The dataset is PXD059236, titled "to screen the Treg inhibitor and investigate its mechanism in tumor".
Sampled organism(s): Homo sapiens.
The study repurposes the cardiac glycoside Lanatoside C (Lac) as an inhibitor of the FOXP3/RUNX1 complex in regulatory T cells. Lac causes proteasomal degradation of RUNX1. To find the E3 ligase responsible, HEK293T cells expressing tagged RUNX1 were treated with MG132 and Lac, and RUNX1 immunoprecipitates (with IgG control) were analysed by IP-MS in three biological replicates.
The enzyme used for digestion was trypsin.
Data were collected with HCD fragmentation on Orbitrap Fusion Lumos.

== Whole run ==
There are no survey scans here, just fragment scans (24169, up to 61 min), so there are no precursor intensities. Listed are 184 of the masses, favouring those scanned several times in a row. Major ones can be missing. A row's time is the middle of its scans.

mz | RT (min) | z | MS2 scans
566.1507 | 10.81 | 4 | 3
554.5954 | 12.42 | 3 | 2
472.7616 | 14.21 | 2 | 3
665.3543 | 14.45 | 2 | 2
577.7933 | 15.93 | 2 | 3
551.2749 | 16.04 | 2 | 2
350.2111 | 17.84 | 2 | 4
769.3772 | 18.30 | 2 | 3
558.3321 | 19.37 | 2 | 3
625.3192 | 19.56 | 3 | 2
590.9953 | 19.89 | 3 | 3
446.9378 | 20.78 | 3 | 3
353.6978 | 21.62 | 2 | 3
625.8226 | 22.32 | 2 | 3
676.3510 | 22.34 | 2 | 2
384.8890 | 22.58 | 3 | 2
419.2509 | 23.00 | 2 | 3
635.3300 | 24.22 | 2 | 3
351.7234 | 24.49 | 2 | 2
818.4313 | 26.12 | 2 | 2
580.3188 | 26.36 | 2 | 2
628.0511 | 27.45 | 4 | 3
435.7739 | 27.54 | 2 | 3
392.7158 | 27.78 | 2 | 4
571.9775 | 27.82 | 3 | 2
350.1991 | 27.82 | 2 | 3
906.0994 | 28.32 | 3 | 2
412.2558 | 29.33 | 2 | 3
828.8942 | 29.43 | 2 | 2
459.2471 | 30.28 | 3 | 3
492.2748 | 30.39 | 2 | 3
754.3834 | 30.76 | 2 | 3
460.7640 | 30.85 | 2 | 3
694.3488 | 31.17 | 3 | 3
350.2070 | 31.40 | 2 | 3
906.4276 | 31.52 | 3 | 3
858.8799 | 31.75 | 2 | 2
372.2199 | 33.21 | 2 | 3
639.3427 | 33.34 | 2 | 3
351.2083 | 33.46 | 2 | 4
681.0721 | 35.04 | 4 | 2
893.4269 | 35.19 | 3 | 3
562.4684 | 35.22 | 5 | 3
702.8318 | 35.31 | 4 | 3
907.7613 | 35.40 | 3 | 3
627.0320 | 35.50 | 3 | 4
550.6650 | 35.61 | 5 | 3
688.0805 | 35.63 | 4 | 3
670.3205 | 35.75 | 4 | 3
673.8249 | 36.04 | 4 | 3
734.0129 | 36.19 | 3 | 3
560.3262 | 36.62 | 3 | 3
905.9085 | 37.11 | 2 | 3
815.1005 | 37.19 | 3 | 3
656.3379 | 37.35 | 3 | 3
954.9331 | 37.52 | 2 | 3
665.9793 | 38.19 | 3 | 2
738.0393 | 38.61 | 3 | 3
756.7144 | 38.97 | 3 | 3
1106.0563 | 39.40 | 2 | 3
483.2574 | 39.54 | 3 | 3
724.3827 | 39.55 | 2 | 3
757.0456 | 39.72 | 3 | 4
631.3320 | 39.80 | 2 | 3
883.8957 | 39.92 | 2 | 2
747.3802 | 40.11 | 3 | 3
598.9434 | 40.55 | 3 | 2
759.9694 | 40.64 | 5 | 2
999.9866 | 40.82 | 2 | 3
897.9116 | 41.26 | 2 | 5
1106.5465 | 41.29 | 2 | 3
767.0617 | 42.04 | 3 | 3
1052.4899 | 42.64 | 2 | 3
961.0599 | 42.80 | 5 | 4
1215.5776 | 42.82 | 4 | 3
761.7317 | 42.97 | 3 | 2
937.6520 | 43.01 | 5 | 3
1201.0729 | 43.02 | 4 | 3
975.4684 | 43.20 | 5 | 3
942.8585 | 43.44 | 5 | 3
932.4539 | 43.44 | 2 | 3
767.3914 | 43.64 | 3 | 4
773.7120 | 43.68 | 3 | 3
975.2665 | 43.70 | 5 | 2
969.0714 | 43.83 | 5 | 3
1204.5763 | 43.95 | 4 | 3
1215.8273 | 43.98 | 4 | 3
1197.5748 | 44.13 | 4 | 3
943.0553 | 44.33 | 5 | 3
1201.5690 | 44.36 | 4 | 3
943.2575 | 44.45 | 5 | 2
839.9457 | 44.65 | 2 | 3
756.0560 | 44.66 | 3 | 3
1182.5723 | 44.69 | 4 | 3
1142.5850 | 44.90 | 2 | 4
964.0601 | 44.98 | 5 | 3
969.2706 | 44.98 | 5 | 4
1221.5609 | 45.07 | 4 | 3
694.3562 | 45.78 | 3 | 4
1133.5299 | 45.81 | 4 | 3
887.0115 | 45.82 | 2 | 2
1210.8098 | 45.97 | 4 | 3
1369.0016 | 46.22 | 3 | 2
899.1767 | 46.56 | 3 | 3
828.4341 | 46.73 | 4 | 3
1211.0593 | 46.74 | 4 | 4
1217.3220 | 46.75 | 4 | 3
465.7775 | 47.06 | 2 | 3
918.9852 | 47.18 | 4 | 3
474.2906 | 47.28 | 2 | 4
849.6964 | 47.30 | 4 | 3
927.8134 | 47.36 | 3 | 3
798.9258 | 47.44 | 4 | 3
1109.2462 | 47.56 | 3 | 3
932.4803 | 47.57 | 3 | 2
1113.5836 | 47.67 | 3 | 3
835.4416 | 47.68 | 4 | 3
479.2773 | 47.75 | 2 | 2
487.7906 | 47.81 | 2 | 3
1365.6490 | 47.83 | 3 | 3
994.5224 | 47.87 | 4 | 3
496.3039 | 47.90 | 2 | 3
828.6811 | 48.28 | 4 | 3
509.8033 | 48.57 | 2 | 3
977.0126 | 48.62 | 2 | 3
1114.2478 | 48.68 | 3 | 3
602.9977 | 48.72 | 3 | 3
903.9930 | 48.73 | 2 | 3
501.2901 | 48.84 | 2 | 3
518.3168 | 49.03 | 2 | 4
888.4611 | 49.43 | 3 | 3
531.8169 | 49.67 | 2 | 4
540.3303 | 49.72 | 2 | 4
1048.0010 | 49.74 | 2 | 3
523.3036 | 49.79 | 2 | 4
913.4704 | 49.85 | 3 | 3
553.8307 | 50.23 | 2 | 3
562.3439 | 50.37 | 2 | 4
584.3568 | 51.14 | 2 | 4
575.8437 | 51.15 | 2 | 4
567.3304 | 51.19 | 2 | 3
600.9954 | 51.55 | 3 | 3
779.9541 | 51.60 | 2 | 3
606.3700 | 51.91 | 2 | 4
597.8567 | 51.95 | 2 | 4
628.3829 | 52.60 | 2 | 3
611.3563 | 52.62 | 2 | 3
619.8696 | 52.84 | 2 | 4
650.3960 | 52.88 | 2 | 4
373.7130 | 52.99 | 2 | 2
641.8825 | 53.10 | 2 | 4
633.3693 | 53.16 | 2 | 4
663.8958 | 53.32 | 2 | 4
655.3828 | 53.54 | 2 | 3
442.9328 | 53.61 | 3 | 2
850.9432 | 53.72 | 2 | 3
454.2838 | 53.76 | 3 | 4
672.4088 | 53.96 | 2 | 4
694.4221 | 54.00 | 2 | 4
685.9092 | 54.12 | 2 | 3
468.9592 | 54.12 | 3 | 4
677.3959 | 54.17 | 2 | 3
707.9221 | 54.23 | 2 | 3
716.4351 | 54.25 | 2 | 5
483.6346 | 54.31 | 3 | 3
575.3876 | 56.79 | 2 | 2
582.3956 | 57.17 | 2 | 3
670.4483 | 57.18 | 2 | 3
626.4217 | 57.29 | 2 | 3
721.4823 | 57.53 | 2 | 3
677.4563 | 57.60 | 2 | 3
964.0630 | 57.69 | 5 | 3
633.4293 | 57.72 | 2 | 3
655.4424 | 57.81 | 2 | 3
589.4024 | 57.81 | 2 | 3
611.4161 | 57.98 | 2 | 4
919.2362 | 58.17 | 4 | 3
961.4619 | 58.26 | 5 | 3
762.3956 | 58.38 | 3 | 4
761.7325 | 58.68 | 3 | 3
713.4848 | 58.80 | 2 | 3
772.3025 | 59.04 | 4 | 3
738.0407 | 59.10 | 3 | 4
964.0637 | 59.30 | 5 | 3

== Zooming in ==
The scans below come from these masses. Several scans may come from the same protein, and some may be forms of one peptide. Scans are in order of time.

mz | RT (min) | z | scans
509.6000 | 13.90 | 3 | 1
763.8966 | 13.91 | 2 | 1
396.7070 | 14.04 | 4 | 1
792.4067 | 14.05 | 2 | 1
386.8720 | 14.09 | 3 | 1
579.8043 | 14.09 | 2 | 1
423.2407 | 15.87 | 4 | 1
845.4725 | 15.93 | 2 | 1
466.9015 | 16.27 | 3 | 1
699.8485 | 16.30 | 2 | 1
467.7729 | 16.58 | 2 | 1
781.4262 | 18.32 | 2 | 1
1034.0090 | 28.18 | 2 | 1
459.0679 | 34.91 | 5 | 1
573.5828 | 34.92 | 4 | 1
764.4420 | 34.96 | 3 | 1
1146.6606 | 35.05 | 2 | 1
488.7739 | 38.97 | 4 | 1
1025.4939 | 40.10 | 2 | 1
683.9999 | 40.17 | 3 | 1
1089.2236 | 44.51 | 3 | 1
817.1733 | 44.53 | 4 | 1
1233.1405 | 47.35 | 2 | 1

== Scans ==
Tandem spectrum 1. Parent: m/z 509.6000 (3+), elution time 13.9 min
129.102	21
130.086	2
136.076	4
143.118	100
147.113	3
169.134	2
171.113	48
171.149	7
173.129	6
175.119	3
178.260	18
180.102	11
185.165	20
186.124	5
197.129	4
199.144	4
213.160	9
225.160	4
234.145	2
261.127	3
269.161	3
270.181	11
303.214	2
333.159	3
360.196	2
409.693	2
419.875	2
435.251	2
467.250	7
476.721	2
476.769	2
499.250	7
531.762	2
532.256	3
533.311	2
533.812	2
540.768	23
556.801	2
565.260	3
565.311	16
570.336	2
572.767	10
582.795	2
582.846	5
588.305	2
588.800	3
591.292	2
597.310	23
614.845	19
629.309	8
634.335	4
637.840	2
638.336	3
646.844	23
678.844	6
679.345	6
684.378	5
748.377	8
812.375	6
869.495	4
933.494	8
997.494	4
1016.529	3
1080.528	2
Peak identities:
147.113 y1
303.214 y2
812.375 y6
997.494 y8
499.250 y8^2
572.767 y9^2
629.309 y10^2
419.875 y10^3
678.844 y11^2
171.113 b2
270.181 b3
129.102 y1-H2O
130.086 y1-NH3
1080.528 y9-CH4SO
540.768 y9-CH4SO^2
597.310 y10-CH4SO^2
646.844 y11-CH4SO^2
143.118 a2
333.159 int. M[Oxidation]GK
360.196 int. VLM[Oxidation]
679.345 y11^2+i
Best match: AVVLM[Oxidation]GKNTM[Dioxidation]MRK
Est. probability: 50%
Next best: AVVLM[Oxidation]GKNTMM[Dioxidation]RK (prob. 35%)
From: Large ribosomal subunit protein uL10 (RPLP0, P05388)

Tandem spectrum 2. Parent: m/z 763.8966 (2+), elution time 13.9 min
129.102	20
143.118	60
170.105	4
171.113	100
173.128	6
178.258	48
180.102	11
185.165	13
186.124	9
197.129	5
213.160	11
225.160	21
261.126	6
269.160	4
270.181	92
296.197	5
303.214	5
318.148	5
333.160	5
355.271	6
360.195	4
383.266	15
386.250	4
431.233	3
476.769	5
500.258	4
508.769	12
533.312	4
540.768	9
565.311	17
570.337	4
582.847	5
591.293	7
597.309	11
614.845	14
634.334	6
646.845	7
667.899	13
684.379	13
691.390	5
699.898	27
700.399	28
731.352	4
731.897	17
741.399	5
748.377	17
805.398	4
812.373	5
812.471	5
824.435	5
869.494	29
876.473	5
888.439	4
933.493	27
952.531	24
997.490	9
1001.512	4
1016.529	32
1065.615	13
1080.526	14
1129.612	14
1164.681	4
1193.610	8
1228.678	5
Peak identities:
303.214 y2
812.373 y6
997.490 y8
171.113 b2
270.181 b3
383.266 b4
129.102 y1-H2O
1080.526 y9-CH4SO
1193.610 y10-CH4SO
143.118 a2
355.271 a4
731.897 precursor-CH4SO^2
318.148 int. LM[Oxidation]G
333.160 int. M[Oxidation]GK
360.195 int. VLM[Oxidation]
Best match: AVVLM[Oxidation]GKNTM[Dioxidation]MRK
Est. probability: 50%
Next best: AVVLM[Oxidation]GKNTMM[Dioxidation]RK (prob. 35%)
From: Large ribosomal subunit protein uL10 (RPLP0, P05388)

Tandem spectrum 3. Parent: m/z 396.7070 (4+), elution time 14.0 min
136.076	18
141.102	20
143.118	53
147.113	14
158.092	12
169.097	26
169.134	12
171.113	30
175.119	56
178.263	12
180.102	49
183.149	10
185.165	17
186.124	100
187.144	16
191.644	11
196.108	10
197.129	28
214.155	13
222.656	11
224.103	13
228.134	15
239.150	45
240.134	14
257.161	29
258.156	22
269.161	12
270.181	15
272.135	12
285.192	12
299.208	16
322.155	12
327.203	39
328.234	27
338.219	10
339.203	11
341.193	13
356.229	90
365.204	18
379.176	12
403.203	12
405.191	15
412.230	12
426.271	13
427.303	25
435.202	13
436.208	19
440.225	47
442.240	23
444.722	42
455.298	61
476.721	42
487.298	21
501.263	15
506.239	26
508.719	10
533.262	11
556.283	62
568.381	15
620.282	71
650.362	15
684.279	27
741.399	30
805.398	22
Peak identities:
175.119 y1
684.279 y5
435.202 y7^2
508.719 y8^2
186.124 b2
257.161 b3
356.229 b4
455.298 b5
568.381 b6
158.092 y1-NH3
476.721 y8-CH4SO^2
169.097 b2-NH3
239.150 b3-H2O
240.134 b3-NH3
338.219 b4-H2O
339.203 b4-NH3
328.234 a4
427.303 a5
270.181 int. AVV
299.208 int. KAV
Best match: GKAVVLM[Oxidation]GKNTM[Dioxidation]MR
Est. probability: 55%
Next best: GKAVVLM[Oxidation]GKNTMM[Dioxidation]R (prob. 30%)
From: Large ribosomal subunit protein uL10 (RPLP0, P05388)

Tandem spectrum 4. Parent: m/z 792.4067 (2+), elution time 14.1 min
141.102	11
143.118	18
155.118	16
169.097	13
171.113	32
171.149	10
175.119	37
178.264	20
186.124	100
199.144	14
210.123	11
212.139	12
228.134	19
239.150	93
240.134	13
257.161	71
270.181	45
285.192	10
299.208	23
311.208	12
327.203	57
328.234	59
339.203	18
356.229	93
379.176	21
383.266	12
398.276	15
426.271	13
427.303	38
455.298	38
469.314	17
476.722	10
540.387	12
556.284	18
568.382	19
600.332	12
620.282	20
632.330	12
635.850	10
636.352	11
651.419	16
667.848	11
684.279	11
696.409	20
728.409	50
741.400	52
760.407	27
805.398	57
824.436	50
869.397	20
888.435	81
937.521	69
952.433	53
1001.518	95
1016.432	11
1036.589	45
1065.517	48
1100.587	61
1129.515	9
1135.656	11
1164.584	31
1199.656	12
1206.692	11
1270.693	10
Peak identities:
175.119 y1
684.279 y5
869.397 y7
1016.432 y8
1129.515 y9
186.124 b2
257.161 b3
356.229 b4
455.298 b5
568.382 b6
952.433 y8-CH4SO
1065.517 y9-CH4SO
1164.584 y10-CH4SO
169.097 b2-NH3
239.150 b3-H2O
240.134 b3-NH3
339.203 b4-NH3
651.419 b7-CH4SO
328.234 a4
427.303 a5
540.387 a6
760.407 precursor-CH4SO^2
270.181 int. AVV
299.208 int. KAV
383.266 int. AVVL
398.276 int. KAVV
Best match: GKAVVLM[Oxidation]GKNTM[Dioxidation]MR
Est. probability: 45%
Next best: GKAVVLM[Oxidation]GKNTMM[Dioxidation]R (prob. 40%)
From: Large ribosomal subunit protein uL10 (RPLP0, P05388)

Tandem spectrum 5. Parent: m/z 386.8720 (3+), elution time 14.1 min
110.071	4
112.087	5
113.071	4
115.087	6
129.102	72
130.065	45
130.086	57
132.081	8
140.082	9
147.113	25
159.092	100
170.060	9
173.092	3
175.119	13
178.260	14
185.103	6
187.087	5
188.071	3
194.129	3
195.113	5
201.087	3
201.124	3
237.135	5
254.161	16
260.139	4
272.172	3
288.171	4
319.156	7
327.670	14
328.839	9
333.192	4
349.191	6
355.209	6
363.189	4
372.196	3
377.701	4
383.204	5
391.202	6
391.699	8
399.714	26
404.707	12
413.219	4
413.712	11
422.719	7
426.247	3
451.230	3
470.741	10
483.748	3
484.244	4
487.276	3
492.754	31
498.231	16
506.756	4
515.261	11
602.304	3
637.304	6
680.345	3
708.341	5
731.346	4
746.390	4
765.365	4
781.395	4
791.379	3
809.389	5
Peak identities:
147.113 y1
333.192 y2
254.161 b2
383.204 b3
498.231 b4
327.670 b5^2
363.189 b6^2
413.712 b7^2
506.756 b8^2
129.102 y1-H2O
130.086 y1-NH3
237.135 b2-NH3
637.304 b5-NH3
319.156 b5-NH3^2
708.341 b6-NH3
809.389 b7-NH3
404.707 b7-H2O^2
355.209 a3
173.092 int. AT
112.087 Imm-R-NH3
159.092 Imm-W
Best match: PREDRATWK
Est. probability: 99%
Next best: none
From: Large ribosomal subunit protein uL10 (RPLP0, P05388) (or a close relative)

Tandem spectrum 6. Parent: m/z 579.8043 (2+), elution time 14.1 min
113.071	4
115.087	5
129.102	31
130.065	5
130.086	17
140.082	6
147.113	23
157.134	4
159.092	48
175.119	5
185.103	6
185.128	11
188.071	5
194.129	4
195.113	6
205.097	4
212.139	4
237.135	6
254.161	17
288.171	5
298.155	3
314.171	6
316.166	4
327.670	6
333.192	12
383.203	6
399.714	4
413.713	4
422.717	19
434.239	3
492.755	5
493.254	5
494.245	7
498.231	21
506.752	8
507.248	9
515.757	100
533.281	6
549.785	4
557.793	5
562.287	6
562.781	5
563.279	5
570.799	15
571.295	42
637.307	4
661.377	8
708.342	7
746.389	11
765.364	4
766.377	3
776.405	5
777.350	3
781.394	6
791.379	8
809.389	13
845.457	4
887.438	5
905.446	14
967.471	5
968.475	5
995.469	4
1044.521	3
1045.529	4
The same neutral mass as scan 5, at another charge and at about the same time. Recurring here: that scan's b2, b3, b4, b5^2, b7^2, b8^2, y1 and y2.
Peak identities:
147.113 y1
333.192 y2
434.239 y3
661.377 y5
776.405 y6
905.446 y7
254.161 b2
383.203 b3
498.231 b4
327.670 b5^2
413.713 b7^2
506.752 b8^2
129.102 y1-H2O
130.086 y1-NH3
316.166 y2-NH3
887.438 y7-H2O
1044.521 y8-NH3
237.135 b2-NH3
637.307 b5-NH3
708.342 b6-NH3
809.389 b7-NH3
995.469 b8-NH3
570.799 precursor-H2O^2
571.295 precursor-NH3^2
159.092 Imm-W
507.248 b8^2+i
1045.529 y8-NH3+i
Best match: PREDRATWK
Est. probability: 99%
Next best: none
From: Large ribosomal subunit protein uL10 (RPLP0, P05388) (or a close relative)

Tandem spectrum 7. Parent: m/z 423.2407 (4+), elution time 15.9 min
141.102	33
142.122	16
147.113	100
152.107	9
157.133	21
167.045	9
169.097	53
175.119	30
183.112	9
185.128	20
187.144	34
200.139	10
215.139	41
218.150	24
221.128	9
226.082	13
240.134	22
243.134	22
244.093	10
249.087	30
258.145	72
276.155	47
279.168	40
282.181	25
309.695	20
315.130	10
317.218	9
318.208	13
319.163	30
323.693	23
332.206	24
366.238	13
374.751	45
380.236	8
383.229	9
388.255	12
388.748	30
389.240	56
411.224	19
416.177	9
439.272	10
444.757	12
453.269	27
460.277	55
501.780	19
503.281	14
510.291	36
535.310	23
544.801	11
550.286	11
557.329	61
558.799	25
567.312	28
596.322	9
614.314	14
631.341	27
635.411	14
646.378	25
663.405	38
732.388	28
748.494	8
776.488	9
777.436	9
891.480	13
Peak identities:
147.113 y1
276.155 y2
389.240 y3
460.277 y4
557.329 y5
279.168 y5^2
200.139 b2
663.405 b6
332.206 b6^2
776.488 b7
388.748 b7^2
453.269 b8^2
510.291 b9^2
567.312 b10^2
258.145 y2-H2O
183.112 b2-NH3
646.378 b6-NH3
323.693 b6-NH3^2
380.236 b7-NH3^2
444.757 b8-NH3^2
501.780 b9-NH3^2
558.799 b10-NH3^2
635.411 a6
748.494 a7
141.102 int. PA-CO
157.133 int. AI-CO
169.097 int. PA
185.128 int. AI
215.139 int. LE-CO
226.082 int. EN-H2O
243.134 int. LE
244.093 int. EN
282.181 int. PAL
411.224 int. PALE
Best match: KAIRGHLENNPALEK
Est. probability: 99%
Next best: none
From: Large ribosomal subunit protein uL10 (RPLP0, P05388) (or a close relative)

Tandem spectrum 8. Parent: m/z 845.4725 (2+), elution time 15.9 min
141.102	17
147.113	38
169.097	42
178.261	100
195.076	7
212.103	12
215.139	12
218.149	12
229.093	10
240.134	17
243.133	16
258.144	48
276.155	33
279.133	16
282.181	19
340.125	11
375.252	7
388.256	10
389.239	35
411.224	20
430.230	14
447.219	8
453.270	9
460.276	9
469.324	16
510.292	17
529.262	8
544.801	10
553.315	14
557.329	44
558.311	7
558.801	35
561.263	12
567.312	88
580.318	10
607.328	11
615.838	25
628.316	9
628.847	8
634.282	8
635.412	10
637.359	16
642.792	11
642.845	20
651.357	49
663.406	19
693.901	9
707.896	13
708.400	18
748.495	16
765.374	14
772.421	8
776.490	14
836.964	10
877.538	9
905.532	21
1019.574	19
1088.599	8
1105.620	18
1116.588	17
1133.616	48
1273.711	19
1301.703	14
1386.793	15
The same neutral mass as scan 7, at another charge and at about the same time. The peaks in common include scan 7's b8^2, b9^2, b10^2, y1, y2, y3, y4 and y5.
Peak identities:
147.113 y1
276.155 y2
389.239 y3
460.276 y4
557.329 y5
469.324 b4
663.406 b6
776.490 b7
905.532 b8
453.270 b8^2
1019.574 b9
510.292 b9^2
1133.616 b10
567.312 b10^2
615.838 b11^2
1301.703 b12
651.357 b12^2
707.896 b13^2
772.421 b14^2
258.144 y2-H2O
1116.588 b10-NH3
558.311 b10-H2O^2
558.801 b10-NH3^2
607.328 b11-NH3^2
642.845 b12-NH3^2
635.412 a6
748.495 a7
877.538 a8
1105.620 a10
1273.711 a12
836.964 precursor-NH3^2
141.102 int. PA-CO
169.097 int. PA
212.103 int. NP
215.139 int. LE-CO
229.093 int. NN
243.133 int. LE
282.181 int. PAL
411.224 int. PALE
708.400 b13^2+i
Best match: KAIRGHLENNPALEK
Est. probability: 99%
Next best: none
From: Large ribosomal subunit protein uL10 (RPLP0, P05388) (or a close relative)

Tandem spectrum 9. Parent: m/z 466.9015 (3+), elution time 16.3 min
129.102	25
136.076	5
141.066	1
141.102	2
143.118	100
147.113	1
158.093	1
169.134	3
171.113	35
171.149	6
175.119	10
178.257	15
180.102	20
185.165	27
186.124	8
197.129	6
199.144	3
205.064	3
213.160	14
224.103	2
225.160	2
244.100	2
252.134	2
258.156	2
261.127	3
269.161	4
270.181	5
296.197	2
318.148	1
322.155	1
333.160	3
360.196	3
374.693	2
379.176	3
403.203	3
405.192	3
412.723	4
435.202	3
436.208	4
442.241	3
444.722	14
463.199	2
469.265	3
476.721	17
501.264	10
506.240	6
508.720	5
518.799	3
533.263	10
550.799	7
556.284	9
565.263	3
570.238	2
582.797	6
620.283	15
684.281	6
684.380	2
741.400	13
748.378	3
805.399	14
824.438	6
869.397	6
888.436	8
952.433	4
Peak identities:
175.119 y1
570.238 y4
684.281 y5
869.397 y7
435.202 y7^2
508.720 y8^2
565.263 y9^2
171.113 b2
270.181 b3
158.093 y1-NH3
952.433 y8-CH4SO
476.721 y8-CH4SO^2
533.263 y9-CH4SO^2
143.118 a2
318.148 int. LM[Oxidation]G
333.160 int. M[Oxidation]GK
360.196 int. VLM[Oxidation]
Best match: AVVLM[Oxidation]GKNTM[Dioxidation]MR
Est. probability: 50%
Next best: AVVLM[Oxidation]GKNTMM[Dioxidation]R (prob. 40%)
From: Large ribosomal subunit protein uL10 (RPLP0, P05388)

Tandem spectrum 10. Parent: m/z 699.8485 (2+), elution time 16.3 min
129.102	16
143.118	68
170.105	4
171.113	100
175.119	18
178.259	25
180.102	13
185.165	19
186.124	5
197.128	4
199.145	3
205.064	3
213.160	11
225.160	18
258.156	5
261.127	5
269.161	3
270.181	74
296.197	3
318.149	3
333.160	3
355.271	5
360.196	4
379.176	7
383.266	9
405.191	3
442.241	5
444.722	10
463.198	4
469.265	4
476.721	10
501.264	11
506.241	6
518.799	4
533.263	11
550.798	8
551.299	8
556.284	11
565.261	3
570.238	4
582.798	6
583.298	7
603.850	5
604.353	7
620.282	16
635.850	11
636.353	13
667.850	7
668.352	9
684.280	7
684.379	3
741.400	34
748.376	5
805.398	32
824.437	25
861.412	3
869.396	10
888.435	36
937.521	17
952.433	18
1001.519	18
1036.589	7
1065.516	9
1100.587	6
Peak identities:
175.119 y1
570.238 y4
684.280 y5
869.396 y7
565.261 y9^2
171.113 b2
270.181 b3
383.266 b4
952.433 y8-CH4SO
1065.516 y9-CH4SO
533.263 y9-CH4SO^2
143.118 a2
355.271 a4
667.850 precursor-CH4SO^2
318.149 int. LM[Oxidation]G
333.160 int. M[Oxidation]GK
360.196 int. VLM[Oxidation]
668.352 precursor-CH4SO^2+i
Best match: AVVLM[Oxidation]GKNTM[Dioxidation]MR
Est. probability: 50%
Next best: AVVLM[Oxidation]GKNTMM[Dioxidation]R (prob. 40%)
From: Large ribosomal subunit protein uL10 (RPLP0, P05388)

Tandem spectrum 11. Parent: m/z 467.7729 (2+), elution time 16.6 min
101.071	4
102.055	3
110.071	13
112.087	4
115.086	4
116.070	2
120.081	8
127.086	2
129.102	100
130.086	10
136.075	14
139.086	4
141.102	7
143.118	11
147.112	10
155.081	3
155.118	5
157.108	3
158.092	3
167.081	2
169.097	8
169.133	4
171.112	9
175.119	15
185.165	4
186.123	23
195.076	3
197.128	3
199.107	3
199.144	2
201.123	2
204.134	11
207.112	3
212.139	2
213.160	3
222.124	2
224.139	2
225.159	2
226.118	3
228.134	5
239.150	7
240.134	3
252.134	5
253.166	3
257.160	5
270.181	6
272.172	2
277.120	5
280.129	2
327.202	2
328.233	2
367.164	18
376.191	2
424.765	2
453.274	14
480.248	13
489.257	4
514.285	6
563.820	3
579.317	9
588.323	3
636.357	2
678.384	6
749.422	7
Peak identities:
147.112 y1
204.134 y2
367.164 y3
480.248 y4
579.317 y5
678.384 y6
749.422 y7
186.123 b2
257.160 b3
129.102 y1-H2O
130.086 y1-NH3
169.097 b2-NH3
239.150 b3-H2O
240.134 b3-NH3
270.181 int. AVV
376.191 int. VLM[Dioxidation]
Best match: GKAVVLM[Dioxidation]GK
Est. probability: 90%
Next best: none
From: Large ribosomal subunit protein uL10 (RPLP0, P05388)

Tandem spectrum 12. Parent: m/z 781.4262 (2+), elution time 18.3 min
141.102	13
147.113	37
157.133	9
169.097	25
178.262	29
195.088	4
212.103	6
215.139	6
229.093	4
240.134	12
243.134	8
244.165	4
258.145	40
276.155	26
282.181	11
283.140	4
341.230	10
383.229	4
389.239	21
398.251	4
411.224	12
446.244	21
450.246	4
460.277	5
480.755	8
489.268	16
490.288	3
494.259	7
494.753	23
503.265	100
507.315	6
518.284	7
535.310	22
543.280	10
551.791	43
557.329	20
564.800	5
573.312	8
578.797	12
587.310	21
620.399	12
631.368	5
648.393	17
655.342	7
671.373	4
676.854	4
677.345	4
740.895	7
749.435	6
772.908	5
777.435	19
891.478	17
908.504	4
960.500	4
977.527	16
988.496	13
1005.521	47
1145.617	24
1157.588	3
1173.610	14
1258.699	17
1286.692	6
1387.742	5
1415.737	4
Relative to scan 8, this peptide measures about 128.09 Da lighter. Recurring here: scan 8's y1, y2, y3, y4 and y5. Moved by the same mass: that scan's b4 to 341.230 (b3 here), b6 to 535.310 (b5 here), b7 to 648.393 (b6 here), b8 to 777.435 (b7 here), b9 to 891.478 (b8 here).
Peak identities:
147.113 y1
276.155 y2
389.239 y3
460.277 y4
557.329 y5
671.373 y6
341.230 b3
398.251 b4
535.310 b5
648.393 b6
777.435 b7
891.478 b8
446.244 b8^2
1005.521 b9
503.265 b9^2
551.791 b10^2
1173.610 b11
587.310 b11^2
1286.692 b12
1415.737 b13
258.145 y2-H2O
518.284 b5-NH3
631.368 b6-NH3
988.496 b9-NH3
494.259 b9-H2O^2
494.753 b9-NH3^2
543.280 b10-NH3^2
578.797 b11-NH3^2
157.133 a2
507.315 a5
620.399 a6
977.527 a9
1145.617 a11
1258.699 a12
1387.742 a13
772.908 precursor-NH3^2
141.102 int. PA-CO
169.097 int. PA
195.088 int. GH
212.103 int. NP
215.139 int. LE-CO
229.093 int. NN
243.134 int. LE
282.181 int. PAL
283.140 int. NPA
411.224 int. PALE
Best match: AIRGHLENNPALEK
Est. probability: 99%
Next best: none
From: Large ribosomal subunit protein uL10 (RPLP0, P05388) (or a close relative)

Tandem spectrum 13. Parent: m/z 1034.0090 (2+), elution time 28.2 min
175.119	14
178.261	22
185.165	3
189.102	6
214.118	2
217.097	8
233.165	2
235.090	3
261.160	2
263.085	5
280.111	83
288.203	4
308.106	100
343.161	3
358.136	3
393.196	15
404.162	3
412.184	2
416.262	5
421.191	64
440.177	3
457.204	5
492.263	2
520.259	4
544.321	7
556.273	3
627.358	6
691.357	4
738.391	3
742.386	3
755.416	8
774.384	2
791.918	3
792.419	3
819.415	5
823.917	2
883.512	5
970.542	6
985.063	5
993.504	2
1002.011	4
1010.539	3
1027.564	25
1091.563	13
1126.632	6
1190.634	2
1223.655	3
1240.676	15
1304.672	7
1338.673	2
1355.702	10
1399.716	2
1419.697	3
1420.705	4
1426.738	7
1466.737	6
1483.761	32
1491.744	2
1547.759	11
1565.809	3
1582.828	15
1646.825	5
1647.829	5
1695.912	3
Peak identities:
175.119 y1
288.203 y2
416.262 y3
544.321 y4
691.357 y5
819.415 y6
1091.563 y9
1190.634 y10
1304.672 y11
1419.697 y12
1547.759 y14
774.384 y14^2
1646.825 y15
823.917 y15^2
308.106 b2
421.191 b3
520.259 b4
627.358 y5-CH4SO
755.416 y6-CH4SO
883.512 y7-CH4SO
970.542 y8-CH4SO
1027.564 y9-CH4SO
1126.632 y10-CH4SO
1240.676 y11-CH4SO
1355.702 y12-CH4SO
1426.738 y13-CH4SO
1483.761 y14-CH4SO
742.386 y14-CH4SO^2
1582.828 y15-CH4SO
791.918 y15-CH4SO^2
1695.912 y16-CH4SO
280.111 a2
393.196 a3
492.263 a4
1002.011 precursor-CH4SO^2
214.118 int. NV
233.165 int. FI-CO
261.160 int. FI
343.161 int. VGAD
358.136 int. GADN
404.162 int. QM[Oxidation]Q
792.419 y15-CH4SO^2+i
1420.705 y12+i
1647.829 y15+i
Best match: C[Carbamidomethyl]FIVGADNVGSKQM[Oxidation]QQIR
Est. probability: 99%
Next best: none
From: Large ribosomal subunit protein uL10 (RPLP0, P05388) (or a close relative)

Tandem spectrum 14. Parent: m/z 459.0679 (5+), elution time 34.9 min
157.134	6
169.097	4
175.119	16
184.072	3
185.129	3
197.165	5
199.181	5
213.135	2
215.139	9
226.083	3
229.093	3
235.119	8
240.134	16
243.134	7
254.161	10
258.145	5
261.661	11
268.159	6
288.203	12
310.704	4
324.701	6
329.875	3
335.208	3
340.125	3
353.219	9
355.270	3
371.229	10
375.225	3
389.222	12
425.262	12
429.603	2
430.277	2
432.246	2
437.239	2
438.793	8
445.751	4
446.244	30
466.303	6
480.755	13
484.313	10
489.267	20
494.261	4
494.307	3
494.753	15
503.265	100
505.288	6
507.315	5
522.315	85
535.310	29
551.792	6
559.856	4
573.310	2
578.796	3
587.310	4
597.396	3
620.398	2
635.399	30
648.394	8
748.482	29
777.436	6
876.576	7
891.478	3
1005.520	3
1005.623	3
Relative to scan 12, this peptide measures about 729.47 Da heavier. Recurring here: that scan's b6, b7, b8, b8^2, b9, b9^2, b10^2 and b11^2. Moved by the same mass: that scan's y1 to 876.576 (y7 here), y2 to 1005.623 (y8 here).
Peak identities:
175.119 y1
288.203 y2
425.262 y3
213.135 y3^2
522.315 y4
261.661 y4^2
635.399 y5
748.482 y6
876.576 y7
438.793 y7^2
1005.623 y8
559.856 y9^2
429.603 y11^3
185.129 b2
535.310 b5
268.159 b5^2
648.394 b6
324.701 b6^2
777.436 b7
389.222 b7^2
891.478 b8
446.244 b8^2
1005.520 b9
503.265 b9^2
551.792 b10^2
587.310 b11^2
505.288 y4-NH3
430.277 y7-NH3^2
494.307 y8-H2O^2
437.239 b8-H2O^2
494.261 b9-H2O^2
494.753 b9-NH3^2
578.796 b11-NH3^2
157.134 a2
507.315 a5
620.398 a6
169.097 int. PA
215.139 int. LE-CO
229.093 int. NN
235.119 int. PH
240.134 int. EK-H2O
243.134 int. LE
258.145 int. EK
353.219 int. LEK-H2O
355.270 int. KLL
371.229 int. LEK
484.313 int. LEKL
Best match: AIRGHLENNPALEKLLPHIR
Est. probability: 99%
Next best: none
From: Large ribosomal subunit protein uL10 (RPLP0, P05388)

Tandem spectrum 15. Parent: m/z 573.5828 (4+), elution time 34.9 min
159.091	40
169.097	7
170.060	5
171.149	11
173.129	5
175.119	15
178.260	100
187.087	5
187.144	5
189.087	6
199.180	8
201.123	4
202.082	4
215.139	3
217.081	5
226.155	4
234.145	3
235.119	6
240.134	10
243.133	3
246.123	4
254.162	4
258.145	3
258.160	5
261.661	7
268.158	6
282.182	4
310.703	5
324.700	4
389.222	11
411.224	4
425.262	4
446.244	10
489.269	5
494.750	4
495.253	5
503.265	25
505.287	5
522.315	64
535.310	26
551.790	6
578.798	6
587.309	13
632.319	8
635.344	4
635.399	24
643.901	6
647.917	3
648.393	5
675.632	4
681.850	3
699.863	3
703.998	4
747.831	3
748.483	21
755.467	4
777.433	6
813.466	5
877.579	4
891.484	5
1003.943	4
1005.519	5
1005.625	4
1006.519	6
Same neutral mass as scan 14, at another charge and at about the same time. The peaks in common include scan 14's b11^2, y1, y3, y4, y4^2, y5, y6 and y8.
Peak identities:
175.119 y1
425.262 y3
522.315 y4
261.661 y4^2
635.399 y5
748.483 y6
1005.625 y8
643.901 y11^2
535.310 b5
268.158 b5^2
648.393 b6
324.700 b6^2
777.433 b7
389.222 b7^2
891.484 b8
446.244 b8^2
1005.519 b9
503.265 b9^2
551.790 b10^2
587.309 b11^2
505.287 y4-NH3
813.466 y14-H2O^2
494.750 b9-NH3^2
578.798 b11-NH3^2
635.344 b12-NH3^2
699.863 b13-NH3^2
169.097 int. PA
215.139 int. LE-CO
235.119 int. PH
240.134 int. EK-H2O
243.133 int. LE
258.145 int. EK
282.182 int. PAL
411.224 int. PALE
1006.519 b9+i
Best match: AIRGHLENNPALEKLLPHIR
Est. probability: 99%
Next best: none
From: Large ribosomal subunit protein uL10 (RPLP0, P05388)

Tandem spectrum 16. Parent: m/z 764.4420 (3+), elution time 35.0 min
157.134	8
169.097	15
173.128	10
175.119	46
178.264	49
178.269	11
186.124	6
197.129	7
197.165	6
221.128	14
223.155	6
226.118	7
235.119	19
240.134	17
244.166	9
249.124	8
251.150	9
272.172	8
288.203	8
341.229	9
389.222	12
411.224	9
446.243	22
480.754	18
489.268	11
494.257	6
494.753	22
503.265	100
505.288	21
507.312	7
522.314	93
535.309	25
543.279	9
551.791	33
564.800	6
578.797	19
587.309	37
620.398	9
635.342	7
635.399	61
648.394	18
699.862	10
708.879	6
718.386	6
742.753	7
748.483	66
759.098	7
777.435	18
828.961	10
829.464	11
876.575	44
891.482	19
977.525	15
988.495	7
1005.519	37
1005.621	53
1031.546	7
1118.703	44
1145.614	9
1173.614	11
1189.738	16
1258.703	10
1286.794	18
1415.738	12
Same neutral mass as scan 14, at another charge and at about the same time. Shared peaks include that scan's b11^2, y1, y2, y4, y5, y6, y7 and y8.
Peak identities:
175.119 y1
288.203 y2
522.314 y4
635.399 y5
748.483 y6
876.575 y7
1005.621 y8
1118.703 y9
1189.738 y10
1286.794 y11
341.229 b3
535.309 b5
648.394 b6
777.435 b7
389.222 b7^2
891.482 b8
446.243 b8^2
1005.519 b9
503.265 b9^2
551.791 b10^2
1173.614 b11
587.309 b11^2
1415.738 b13
828.961 b15^2
505.288 y4-NH3
988.495 b9-NH3
494.257 b9-H2O^2
494.753 b9-NH3^2
543.279 b10-NH3^2
578.797 b11-NH3^2
635.342 b12-NH3^2
699.862 b13-NH3^2
157.134 a2
507.312 a5
620.398 a6
977.525 a9
1145.614 a11
169.097 int. PA
223.155 int. HL-CO
235.119 int. PH
251.150 int. HL
411.224 int. PALE
829.464 b15^2+i
Best match: AIRGHLENNPALEKLLPHIR
Est. probability: 99%
Next best: none
From: Large ribosomal subunit protein uL10 (RPLP0, P05388)

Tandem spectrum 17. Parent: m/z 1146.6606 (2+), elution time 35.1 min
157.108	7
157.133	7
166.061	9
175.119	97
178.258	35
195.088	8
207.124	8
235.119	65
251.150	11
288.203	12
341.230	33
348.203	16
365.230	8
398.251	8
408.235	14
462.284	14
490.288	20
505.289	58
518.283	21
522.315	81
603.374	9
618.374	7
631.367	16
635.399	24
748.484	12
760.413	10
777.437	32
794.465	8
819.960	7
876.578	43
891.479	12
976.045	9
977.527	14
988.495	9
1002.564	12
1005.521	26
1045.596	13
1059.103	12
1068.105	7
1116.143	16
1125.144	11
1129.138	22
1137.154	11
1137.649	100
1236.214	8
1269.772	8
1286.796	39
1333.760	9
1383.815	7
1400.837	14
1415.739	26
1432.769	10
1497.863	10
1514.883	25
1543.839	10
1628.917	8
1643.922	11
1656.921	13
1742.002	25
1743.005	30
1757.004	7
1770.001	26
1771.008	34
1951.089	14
Peak identities:
175.119 y1
288.203 y2
522.315 y4
635.399 y5
748.484 y6
876.578 y7
1286.796 y11
1400.837 y12
1514.883 y13
1643.922 y14
1757.004 y15
1951.089 y17
976.045 y17^2
341.230 b3
398.251 b4
777.437 b7
891.479 b8
1005.521 b9
1415.739 b13
1543.839 b14
1656.921 b15
1770.001 b16
1002.564 b18^2
1059.103 b19^2
157.108 y1-H2O
408.235 y3-NH3
505.289 y4-NH3
618.374 y5-NH3
1269.772 y11-NH3
1383.815 y12-NH3
1497.863 y13-NH3
518.283 b5-NH3
631.367 b6-NH3
760.413 b7-NH3
988.495 b9-NH3
819.960 b15-H2O^2
157.133 a2
977.527 a9
1628.917 a15
1742.002 a16
1137.154 precursor-H2O^2
1137.649 precursor-NH3^2
195.088 int. GH
207.124 int. PH-CO
235.119 int. PH
251.150 int. HL
348.203 int. LPH
1743.005 a16+i
1771.008 b16+i
Best match: AIRGHLENNPALEKLLPHIR as its M+1 isotope
Est. probability: 99%
Next best: none
From: Large ribosomal subunit protein uL10 (RPLP0, P05388)

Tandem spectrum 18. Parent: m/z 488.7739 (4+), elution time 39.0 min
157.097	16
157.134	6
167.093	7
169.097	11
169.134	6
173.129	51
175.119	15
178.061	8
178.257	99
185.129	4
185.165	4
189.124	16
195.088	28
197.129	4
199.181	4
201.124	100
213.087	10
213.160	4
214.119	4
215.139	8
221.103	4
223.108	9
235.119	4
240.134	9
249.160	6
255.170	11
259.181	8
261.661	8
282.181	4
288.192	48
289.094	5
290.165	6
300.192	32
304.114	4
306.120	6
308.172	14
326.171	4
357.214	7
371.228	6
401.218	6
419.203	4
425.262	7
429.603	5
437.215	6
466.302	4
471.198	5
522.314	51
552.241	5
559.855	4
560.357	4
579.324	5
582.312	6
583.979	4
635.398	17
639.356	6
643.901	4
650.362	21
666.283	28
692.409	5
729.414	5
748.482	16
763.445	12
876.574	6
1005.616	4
Against scan 15, the neutral mass is about 339.24 Da lighter. Recurring here: that scan's y1, y3, y4, y4^2, y5, y6, y8 and y11^2. Shifted by that mass: that scan's b8 to 552.241 (b5 here), b9 to 666.283 (b6 here).
Peak identities:
175.119 y1
425.262 y3
522.314 y4
261.661 y4^2
635.398 y5
748.482 y6
876.574 y7
1005.616 y8
559.855 y9^2
643.901 y11^2
429.603 y11^3
195.088 b2
308.172 b3
437.215 b4
552.241 b5
666.283 b6
692.409 y12-NH3^2
419.203 b4-H2O
167.093 a2
282.181 int. PAL
371.228 int. LEK
560.357 y9^2+i
Best match: GHLEN[Deamidated]NPALEKLLPHIR
Est. probability: 90%
Next best: GHLENN[Deamidated]PALEKLLPHIR (prob. 10%)
From: Large ribosomal subunit protein uL10 (RPLP0, P05388)

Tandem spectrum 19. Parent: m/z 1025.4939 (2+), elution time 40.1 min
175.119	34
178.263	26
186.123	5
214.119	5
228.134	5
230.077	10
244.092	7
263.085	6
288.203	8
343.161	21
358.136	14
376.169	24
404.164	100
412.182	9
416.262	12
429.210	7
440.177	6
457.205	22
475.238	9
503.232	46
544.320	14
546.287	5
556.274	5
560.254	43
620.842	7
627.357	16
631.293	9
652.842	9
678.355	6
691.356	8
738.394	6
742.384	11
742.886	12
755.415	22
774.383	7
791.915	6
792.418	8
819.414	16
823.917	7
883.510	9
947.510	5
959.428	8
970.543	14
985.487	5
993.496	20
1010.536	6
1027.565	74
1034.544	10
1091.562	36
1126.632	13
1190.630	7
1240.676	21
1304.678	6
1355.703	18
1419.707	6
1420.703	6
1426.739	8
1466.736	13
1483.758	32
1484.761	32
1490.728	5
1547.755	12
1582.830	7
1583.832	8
Relative to scan 13, this peptide measures about 17.03 Da lighter. Recurring here: that scan's y6, y9, y10, y11, y12, y14, y14^2 and y15^2. Moved by the same mass: that scan's b3 to 404.164, b4 to 503.232.
Peak identities:
175.119 y1
288.203 y2
416.262 y3
544.320 y4
691.356 y5
819.414 y6
947.510 y7
1034.544 y8
1091.562 y9
546.287 y9^2
1190.630 y10
1304.678 y11
652.842 y11^2
1419.707 y12
1490.728 y13
1547.755 y14
774.383 y14^2
823.917 y15^2
404.164 b3
503.232 b4
560.254 b5
631.293 b6
959.428 b9
627.357 y5-CH4SO
755.415 y6-CH4SO
883.510 y7-CH4SO
970.543 y8-CH4SO
1027.565 y9-CH4SO
1126.632 y10-CH4SO
1240.676 y11-CH4SO
620.842 y11-CH4SO^2
1355.703 y12-CH4SO
1426.739 y13-CH4SO
1483.758 y14-CH4SO
742.384 y14-CH4SO^2
1582.830 y15-CH4SO
791.915 y15-CH4SO^2
263.085 a2
376.169 a3
475.238 a4
993.496 precursor-CH4SO^2
186.123 int. NV-CO
214.119 int. NV
228.134 int. VGA
230.077 int. DN
244.092 int. GAD
343.161 int. VGAD
358.136 int. GADN
742.886 y14-CH4SO^2+i
792.418 y15-CH4SO^2+i
1420.703 y12+i
1484.761 y14-CH4SO+i
1583.832 y15-CH4SO+i
Best match: C[Pyro-carbamidomethyl]FIVGADNVGSKQM[Oxidation]QQIR
Est. probability: 70%
Next best: none
From: Large ribosomal subunit protein uL10 (RPLP0, P05388) (or a close relative), if the peptide is right

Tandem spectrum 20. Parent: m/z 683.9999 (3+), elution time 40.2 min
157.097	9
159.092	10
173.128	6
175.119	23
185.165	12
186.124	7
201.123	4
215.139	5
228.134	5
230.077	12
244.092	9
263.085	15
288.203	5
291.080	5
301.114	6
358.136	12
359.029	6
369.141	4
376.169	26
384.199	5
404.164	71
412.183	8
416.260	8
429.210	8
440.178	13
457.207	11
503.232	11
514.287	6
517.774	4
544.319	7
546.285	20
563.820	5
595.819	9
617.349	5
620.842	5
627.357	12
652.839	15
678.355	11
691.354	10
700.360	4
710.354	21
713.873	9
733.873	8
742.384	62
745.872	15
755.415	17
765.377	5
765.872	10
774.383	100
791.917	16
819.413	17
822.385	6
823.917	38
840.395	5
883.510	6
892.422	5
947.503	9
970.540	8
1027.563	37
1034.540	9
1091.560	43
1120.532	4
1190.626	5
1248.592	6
Compared with scan 13, this peptide measures about 17.03 Da lighter. Recurring here: scan 13's y3, y4, y5, y6, y9, y10, y14^2 and y15^2. Shifted by that mass: scan 13's b2 to 291.080, b3 to 404.164, b4 to 503.232.
Peak identities:
175.119 y1
288.203 y2
416.260 y3
544.319 y4
691.354 y5
819.413 y6
947.503 y7
1034.540 y8
517.774 y8^2
1091.560 y9
546.285 y9^2
1190.626 y10
595.819 y10^2
652.839 y11^2
710.354 y12^2
745.872 y13^2
774.383 y14^2
823.917 y15^2
291.080 b2
404.164 b3
503.232 b4
627.357 y5-CH4SO
755.415 y6-CH4SO
883.510 y7-CH4SO
970.540 y8-CH4SO
1027.563 y9-CH4SO
514.287 y9-CH4SO^2
563.820 y10-CH4SO^2
620.842 y11-CH4SO^2
678.355 y12-CH4SO^2
713.873 y13-CH4SO^2
742.384 y14-CH4SO^2
765.377 y14-H2O^2
765.872 y14-NH3^2
791.917 y15-CH4SO^2
263.085 a2
376.169 a3
157.097 int. VG
228.134 int. VGA
230.077 int. DN
244.092 int. GAD
301.114 int. ADN
358.136 int. GADN
Best match: C[Pyro-carbamidomethyl]FIVGADNVGSKQM[Oxidation]QQIR
Est. probability: 75%
Next best: none
From: Large ribosomal subunit protein uL10 (RPLP0, P05388) (or a close relative), if the peptide is right

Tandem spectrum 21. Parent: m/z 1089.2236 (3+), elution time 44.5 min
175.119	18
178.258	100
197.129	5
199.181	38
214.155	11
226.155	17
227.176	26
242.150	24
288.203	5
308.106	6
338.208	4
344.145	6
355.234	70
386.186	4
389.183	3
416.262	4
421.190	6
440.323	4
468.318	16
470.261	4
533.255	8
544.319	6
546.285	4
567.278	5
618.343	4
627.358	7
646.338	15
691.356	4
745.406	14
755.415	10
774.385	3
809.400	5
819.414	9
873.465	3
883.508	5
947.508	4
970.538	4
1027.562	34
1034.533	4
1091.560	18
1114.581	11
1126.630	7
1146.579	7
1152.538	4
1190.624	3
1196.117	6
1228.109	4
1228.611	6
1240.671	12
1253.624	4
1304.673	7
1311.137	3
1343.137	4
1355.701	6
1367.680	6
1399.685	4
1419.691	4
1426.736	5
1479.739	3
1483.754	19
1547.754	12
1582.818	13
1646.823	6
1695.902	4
Compared with scan 13, the neutral mass is about 1198.65 Da heavier. Shared peaks include that scan's y6, y9, y10, y11, y12, y14, y14^2 and y15.
Peak identities:
175.119 y1
288.203 y2
416.262 y3
544.319 y4
691.356 y5
819.414 y6
947.508 y7
1034.533 y8
1091.560 y9
546.285 y9^2
1190.624 y10
1304.673 y11
1419.691 y12
1547.754 y14
774.385 y14^2
1646.823 y15
1146.579 y20^2
1228.109 y21^2
1343.137 y23^2
1399.685 y24^2
227.176 b2
355.234 b3
468.318 b4
627.358 y5-CH4SO
755.415 y6-CH4SO
883.508 y7-CH4SO
970.538 y8-CH4SO
1027.562 y9-CH4SO
1126.630 y10-CH4SO
1240.671 y11-CH4SO
1355.701 y12-CH4SO
1426.736 y13-CH4SO
1483.754 y14-CH4SO
1695.902 y16-CH4SO
1114.581 y20-CH4SO^2
1196.117 y21-CH4SO^2
1311.137 y23-CH4SO^2
1367.680 y24-CH4SO^2
338.208 b3-NH3
199.181 a2
440.323 a4
214.155 int. IQ-CO
226.155 int. PK
242.150 int. IQ
308.106 int. C[Carbamidomethyl]F
344.145 int. LDD
386.186 int. PKC[Carbamidomethyl]
421.190 int. C[Carbamidomethyl]FI
470.261 int. QLLD
533.255 int. PKC[Carbamidomethyl]F
646.338 int. PKC[Carbamidomethyl]FI
745.406 int. PKC[Carbamidomethyl]FIV
1228.611 y21^2+i
Best match: IIQLLDDYPKC[Carbamidomethyl]FIVGADNVGSKQM[Oxidation]QQIR
Est. probability: 99%
Next best: none
From: Large ribosomal subunit protein uL10 (RPLP0, P05388) (or a close relative)

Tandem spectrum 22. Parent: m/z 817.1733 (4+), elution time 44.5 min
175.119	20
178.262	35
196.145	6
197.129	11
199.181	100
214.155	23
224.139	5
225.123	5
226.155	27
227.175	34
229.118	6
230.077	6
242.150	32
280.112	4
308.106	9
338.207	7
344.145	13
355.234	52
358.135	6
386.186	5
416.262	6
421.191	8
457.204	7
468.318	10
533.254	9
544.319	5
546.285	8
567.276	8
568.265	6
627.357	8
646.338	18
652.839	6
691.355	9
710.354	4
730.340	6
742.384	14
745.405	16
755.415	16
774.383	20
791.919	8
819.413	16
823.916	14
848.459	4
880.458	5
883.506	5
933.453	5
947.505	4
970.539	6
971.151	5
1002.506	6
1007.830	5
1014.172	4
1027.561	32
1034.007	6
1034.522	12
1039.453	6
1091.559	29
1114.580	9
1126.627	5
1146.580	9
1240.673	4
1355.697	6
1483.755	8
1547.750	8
Same neutral mass as scan 21, at another charge and at about the same time. The peaks in common include that scan's y5, y6, y7, y9, y9^2, y14, y14^2 and y20^2.
Peak identities:
175.119 y1
416.262 y3
544.319 y4
691.355 y5
819.413 y6
947.505 y7
1091.559 y9
546.285 y9^2
652.839 y11^2
710.354 y12^2
1547.750 y14
774.383 y14^2
823.916 y15^2
880.458 y16^2
1034.007 y18^2
1146.580 y20^2
933.453 y24^3
971.151 y25^3
227.175 b2
355.234 b3
468.318 b4
627.357 y5-CH4SO
755.415 y6-CH4SO
883.506 y7-CH4SO
970.539 y8-CH4SO
1027.561 y9-CH4SO
1126.627 y10-CH4SO
1240.673 y11-CH4SO
1355.697 y12-CH4SO
1483.755 y14-CH4SO
742.384 y14-CH4SO^2
791.919 y15-CH4SO^2
848.459 y16-CH4SO^2
1114.580 y20-CH4SO^2
338.207 b3-NH3
199.181 a2
214.155 int. IQ-CO
226.155 int. PK
229.118 int. LD
230.077 int. DN
242.150 int. IQ
280.112 int. C[Carbamidomethyl]F-CO
308.106 int. C[Carbamidomethyl]F
344.145 int. LDD
358.135 int. GADN
386.186 int. PKC[Carbamidomethyl]
421.191 int. C[Carbamidomethyl]FI
533.254 int. PKC[Carbamidomethyl]F
646.338 int. PKC[Carbamidomethyl]FI
745.405 int. PKC[Carbamidomethyl]FIV
Best match: IIQLLDDYPKC[Carbamidomethyl]FIVGADNVGSKQM[Oxidation]QQIR
Est. probability: 99%
Next best: none
From: Large ribosomal subunit protein uL10 (RPLP0, P05388) (or a close relative)

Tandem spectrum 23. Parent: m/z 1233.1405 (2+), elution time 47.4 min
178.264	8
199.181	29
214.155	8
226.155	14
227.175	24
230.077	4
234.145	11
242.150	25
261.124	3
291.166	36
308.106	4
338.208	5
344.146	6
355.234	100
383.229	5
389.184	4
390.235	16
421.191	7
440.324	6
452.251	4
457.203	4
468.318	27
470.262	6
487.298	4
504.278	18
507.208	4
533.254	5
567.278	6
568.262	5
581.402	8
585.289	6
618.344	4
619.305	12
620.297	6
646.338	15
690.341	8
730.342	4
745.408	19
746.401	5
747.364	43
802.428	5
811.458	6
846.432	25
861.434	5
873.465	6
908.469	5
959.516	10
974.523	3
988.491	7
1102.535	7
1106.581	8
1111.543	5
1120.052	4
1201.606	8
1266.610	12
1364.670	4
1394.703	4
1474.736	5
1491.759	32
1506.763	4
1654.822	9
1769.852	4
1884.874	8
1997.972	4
Relative to scan 21, this peptide measures about 800.38 Da lighter. Recurring here: that scan's b2, b3 and b4. Shifted by that mass: scan 21's y8 to 234.145 (y2 here), y10 to 390.235 (y4 here), y11 to 504.278 (y5 here), y12 to 619.305 (y6 here), y14 to 747.364 (y8 here).
Peak identities:
234.145 y2
291.166 y3
390.235 y4
504.278 y5
619.305 y6
690.341 y7
747.364 y8
846.432 y9
959.516 y10
1106.581 y11
1266.610 y12
1394.703 y13
1491.759 y14
1654.822 y15
1769.852 y16
1884.874 y17
1997.972 y18
1120.052 y20^2
227.175 b2
355.234 b3
468.318 b4
581.402 b5
811.458 b7
974.523 b8
1506.763 b12
730.342 y8-NH3
1474.736 y14-NH3
1111.543 y20-NH3^2
338.208 b3-NH3
199.181 a2
440.324 a4
214.155 int. IQ-CO
226.155 int. PK
230.077 int. DN
242.150 int. IQ
261.124 int. YP
308.106 int. C[Carbamidomethyl]F
344.146 int. LDD
421.191 int. C[Carbamidomethyl]FI
470.262 int. QLLD
507.208 int. LDDY
533.254 int. PKC[Carbamidomethyl]F
646.338 int. PKC[Carbamidomethyl]FI
745.408 int. PKC[Carbamidomethyl]FIV
Best match: IIQLLDDYPKC[Carbamidomethyl]FIVGADNVGSK
Est. probability: 99%
Next best: none
From: Large ribosomal subunit protein uL10 (RPLP0, P05388) (or a close relative)

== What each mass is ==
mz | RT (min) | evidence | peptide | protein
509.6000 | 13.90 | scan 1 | AVVLM[Oxidation]GKNTM[Dioxidation]MRK (site uncertain) | RPLP0
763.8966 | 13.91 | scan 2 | AVVLM[Oxidation]GKNTM[Dioxidation]MRK (site uncertain) | RPLP0
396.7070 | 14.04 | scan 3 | GKAVVLM[Oxidation]GKNTM[Dioxidation]MR (site uncertain) | RPLP0
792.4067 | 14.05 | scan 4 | GKAVVLM[Oxidation]GKNTM[Dioxidation]MR (site uncertain) | RPLP0
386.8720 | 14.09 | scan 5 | PREDRATWK | RPLP0 (or a close relative)
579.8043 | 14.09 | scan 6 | PREDRATWK | RPLP0 (or a close relative)
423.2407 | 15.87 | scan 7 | KAIRGHLENNPALEK | RPLP0 (or a close relative)
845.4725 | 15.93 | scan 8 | KAIRGHLENNPALEK | RPLP0 (or a close relative)
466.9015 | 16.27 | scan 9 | AVVLM[Oxidation]GKNTM[Dioxidation]MR (site uncertain) | RPLP0
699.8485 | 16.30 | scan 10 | AVVLM[Oxidation]GKNTM[Dioxidation]MR (site uncertain) | RPLP0
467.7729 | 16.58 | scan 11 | GKAVVLM[Dioxidation]GK | RPLP0
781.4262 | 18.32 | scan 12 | AIRGHLENNPALEK | RPLP0 (or a close relative)
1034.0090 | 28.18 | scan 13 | C[Carbamidomethyl]FIVGADNVGSKQM[Oxidation]QQIR | RPLP0 (or a close relative)
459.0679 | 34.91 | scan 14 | AIRGHLENNPALEKLLPHIR | RPLP0
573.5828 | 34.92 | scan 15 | AIRGHLENNPALEKLLPHIR | RPLP0
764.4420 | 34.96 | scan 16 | AIRGHLENNPALEKLLPHIR | RPLP0
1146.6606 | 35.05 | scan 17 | AIRGHLENNPALEKLLPHIR as its M+1 isotope | RPLP0
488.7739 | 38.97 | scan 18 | GHLEN[Deamidated]NPALEKLLPHIR (site uncertain) | RPLP0
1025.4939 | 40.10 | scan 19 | C[Pyro-carbamidomethyl]FIVGADNVGSKQM[Oxidation]QQIR (uncertain) | RPLP0 (or a close relative), if the peptide is right
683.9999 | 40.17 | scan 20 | C[Pyro-carbamidomethyl]FIVGADNVGSKQM[Oxidation]QQIR (uncertain) | RPLP0 (or a close relative), if the peptide is right
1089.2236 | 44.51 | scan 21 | IIQLLDDYPKC[Carbamidomethyl]FIVGADNVGSKQM[Oxidation]QQIR | RPLP0 (or a close relative)
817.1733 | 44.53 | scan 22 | IIQLLDDYPKC[Carbamidomethyl]FIVGADNVGSKQM[Oxidation]QQIR | RPLP0 (or a close relative)
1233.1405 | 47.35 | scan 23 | IIQLLDDYPKC[Carbamidomethyl]FIVGADNVGSK | RPLP0 (or a close relative)

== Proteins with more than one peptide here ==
- Scans 1, 2, 3, 4, 5, 6, 7, 8, 9, 10, 11, 12, 13, 14, 15, 16, 17, 18, 21, 22 and 23: 12 peptides of Large ribosomal subunit protein uL10 (RPLP0, P05388). These scans cover residues 2-10, 17-44 and 49-83 of its 317 residues. 6 of the peptides could also come from a close relative. Scans 19 and 20 may belong here too.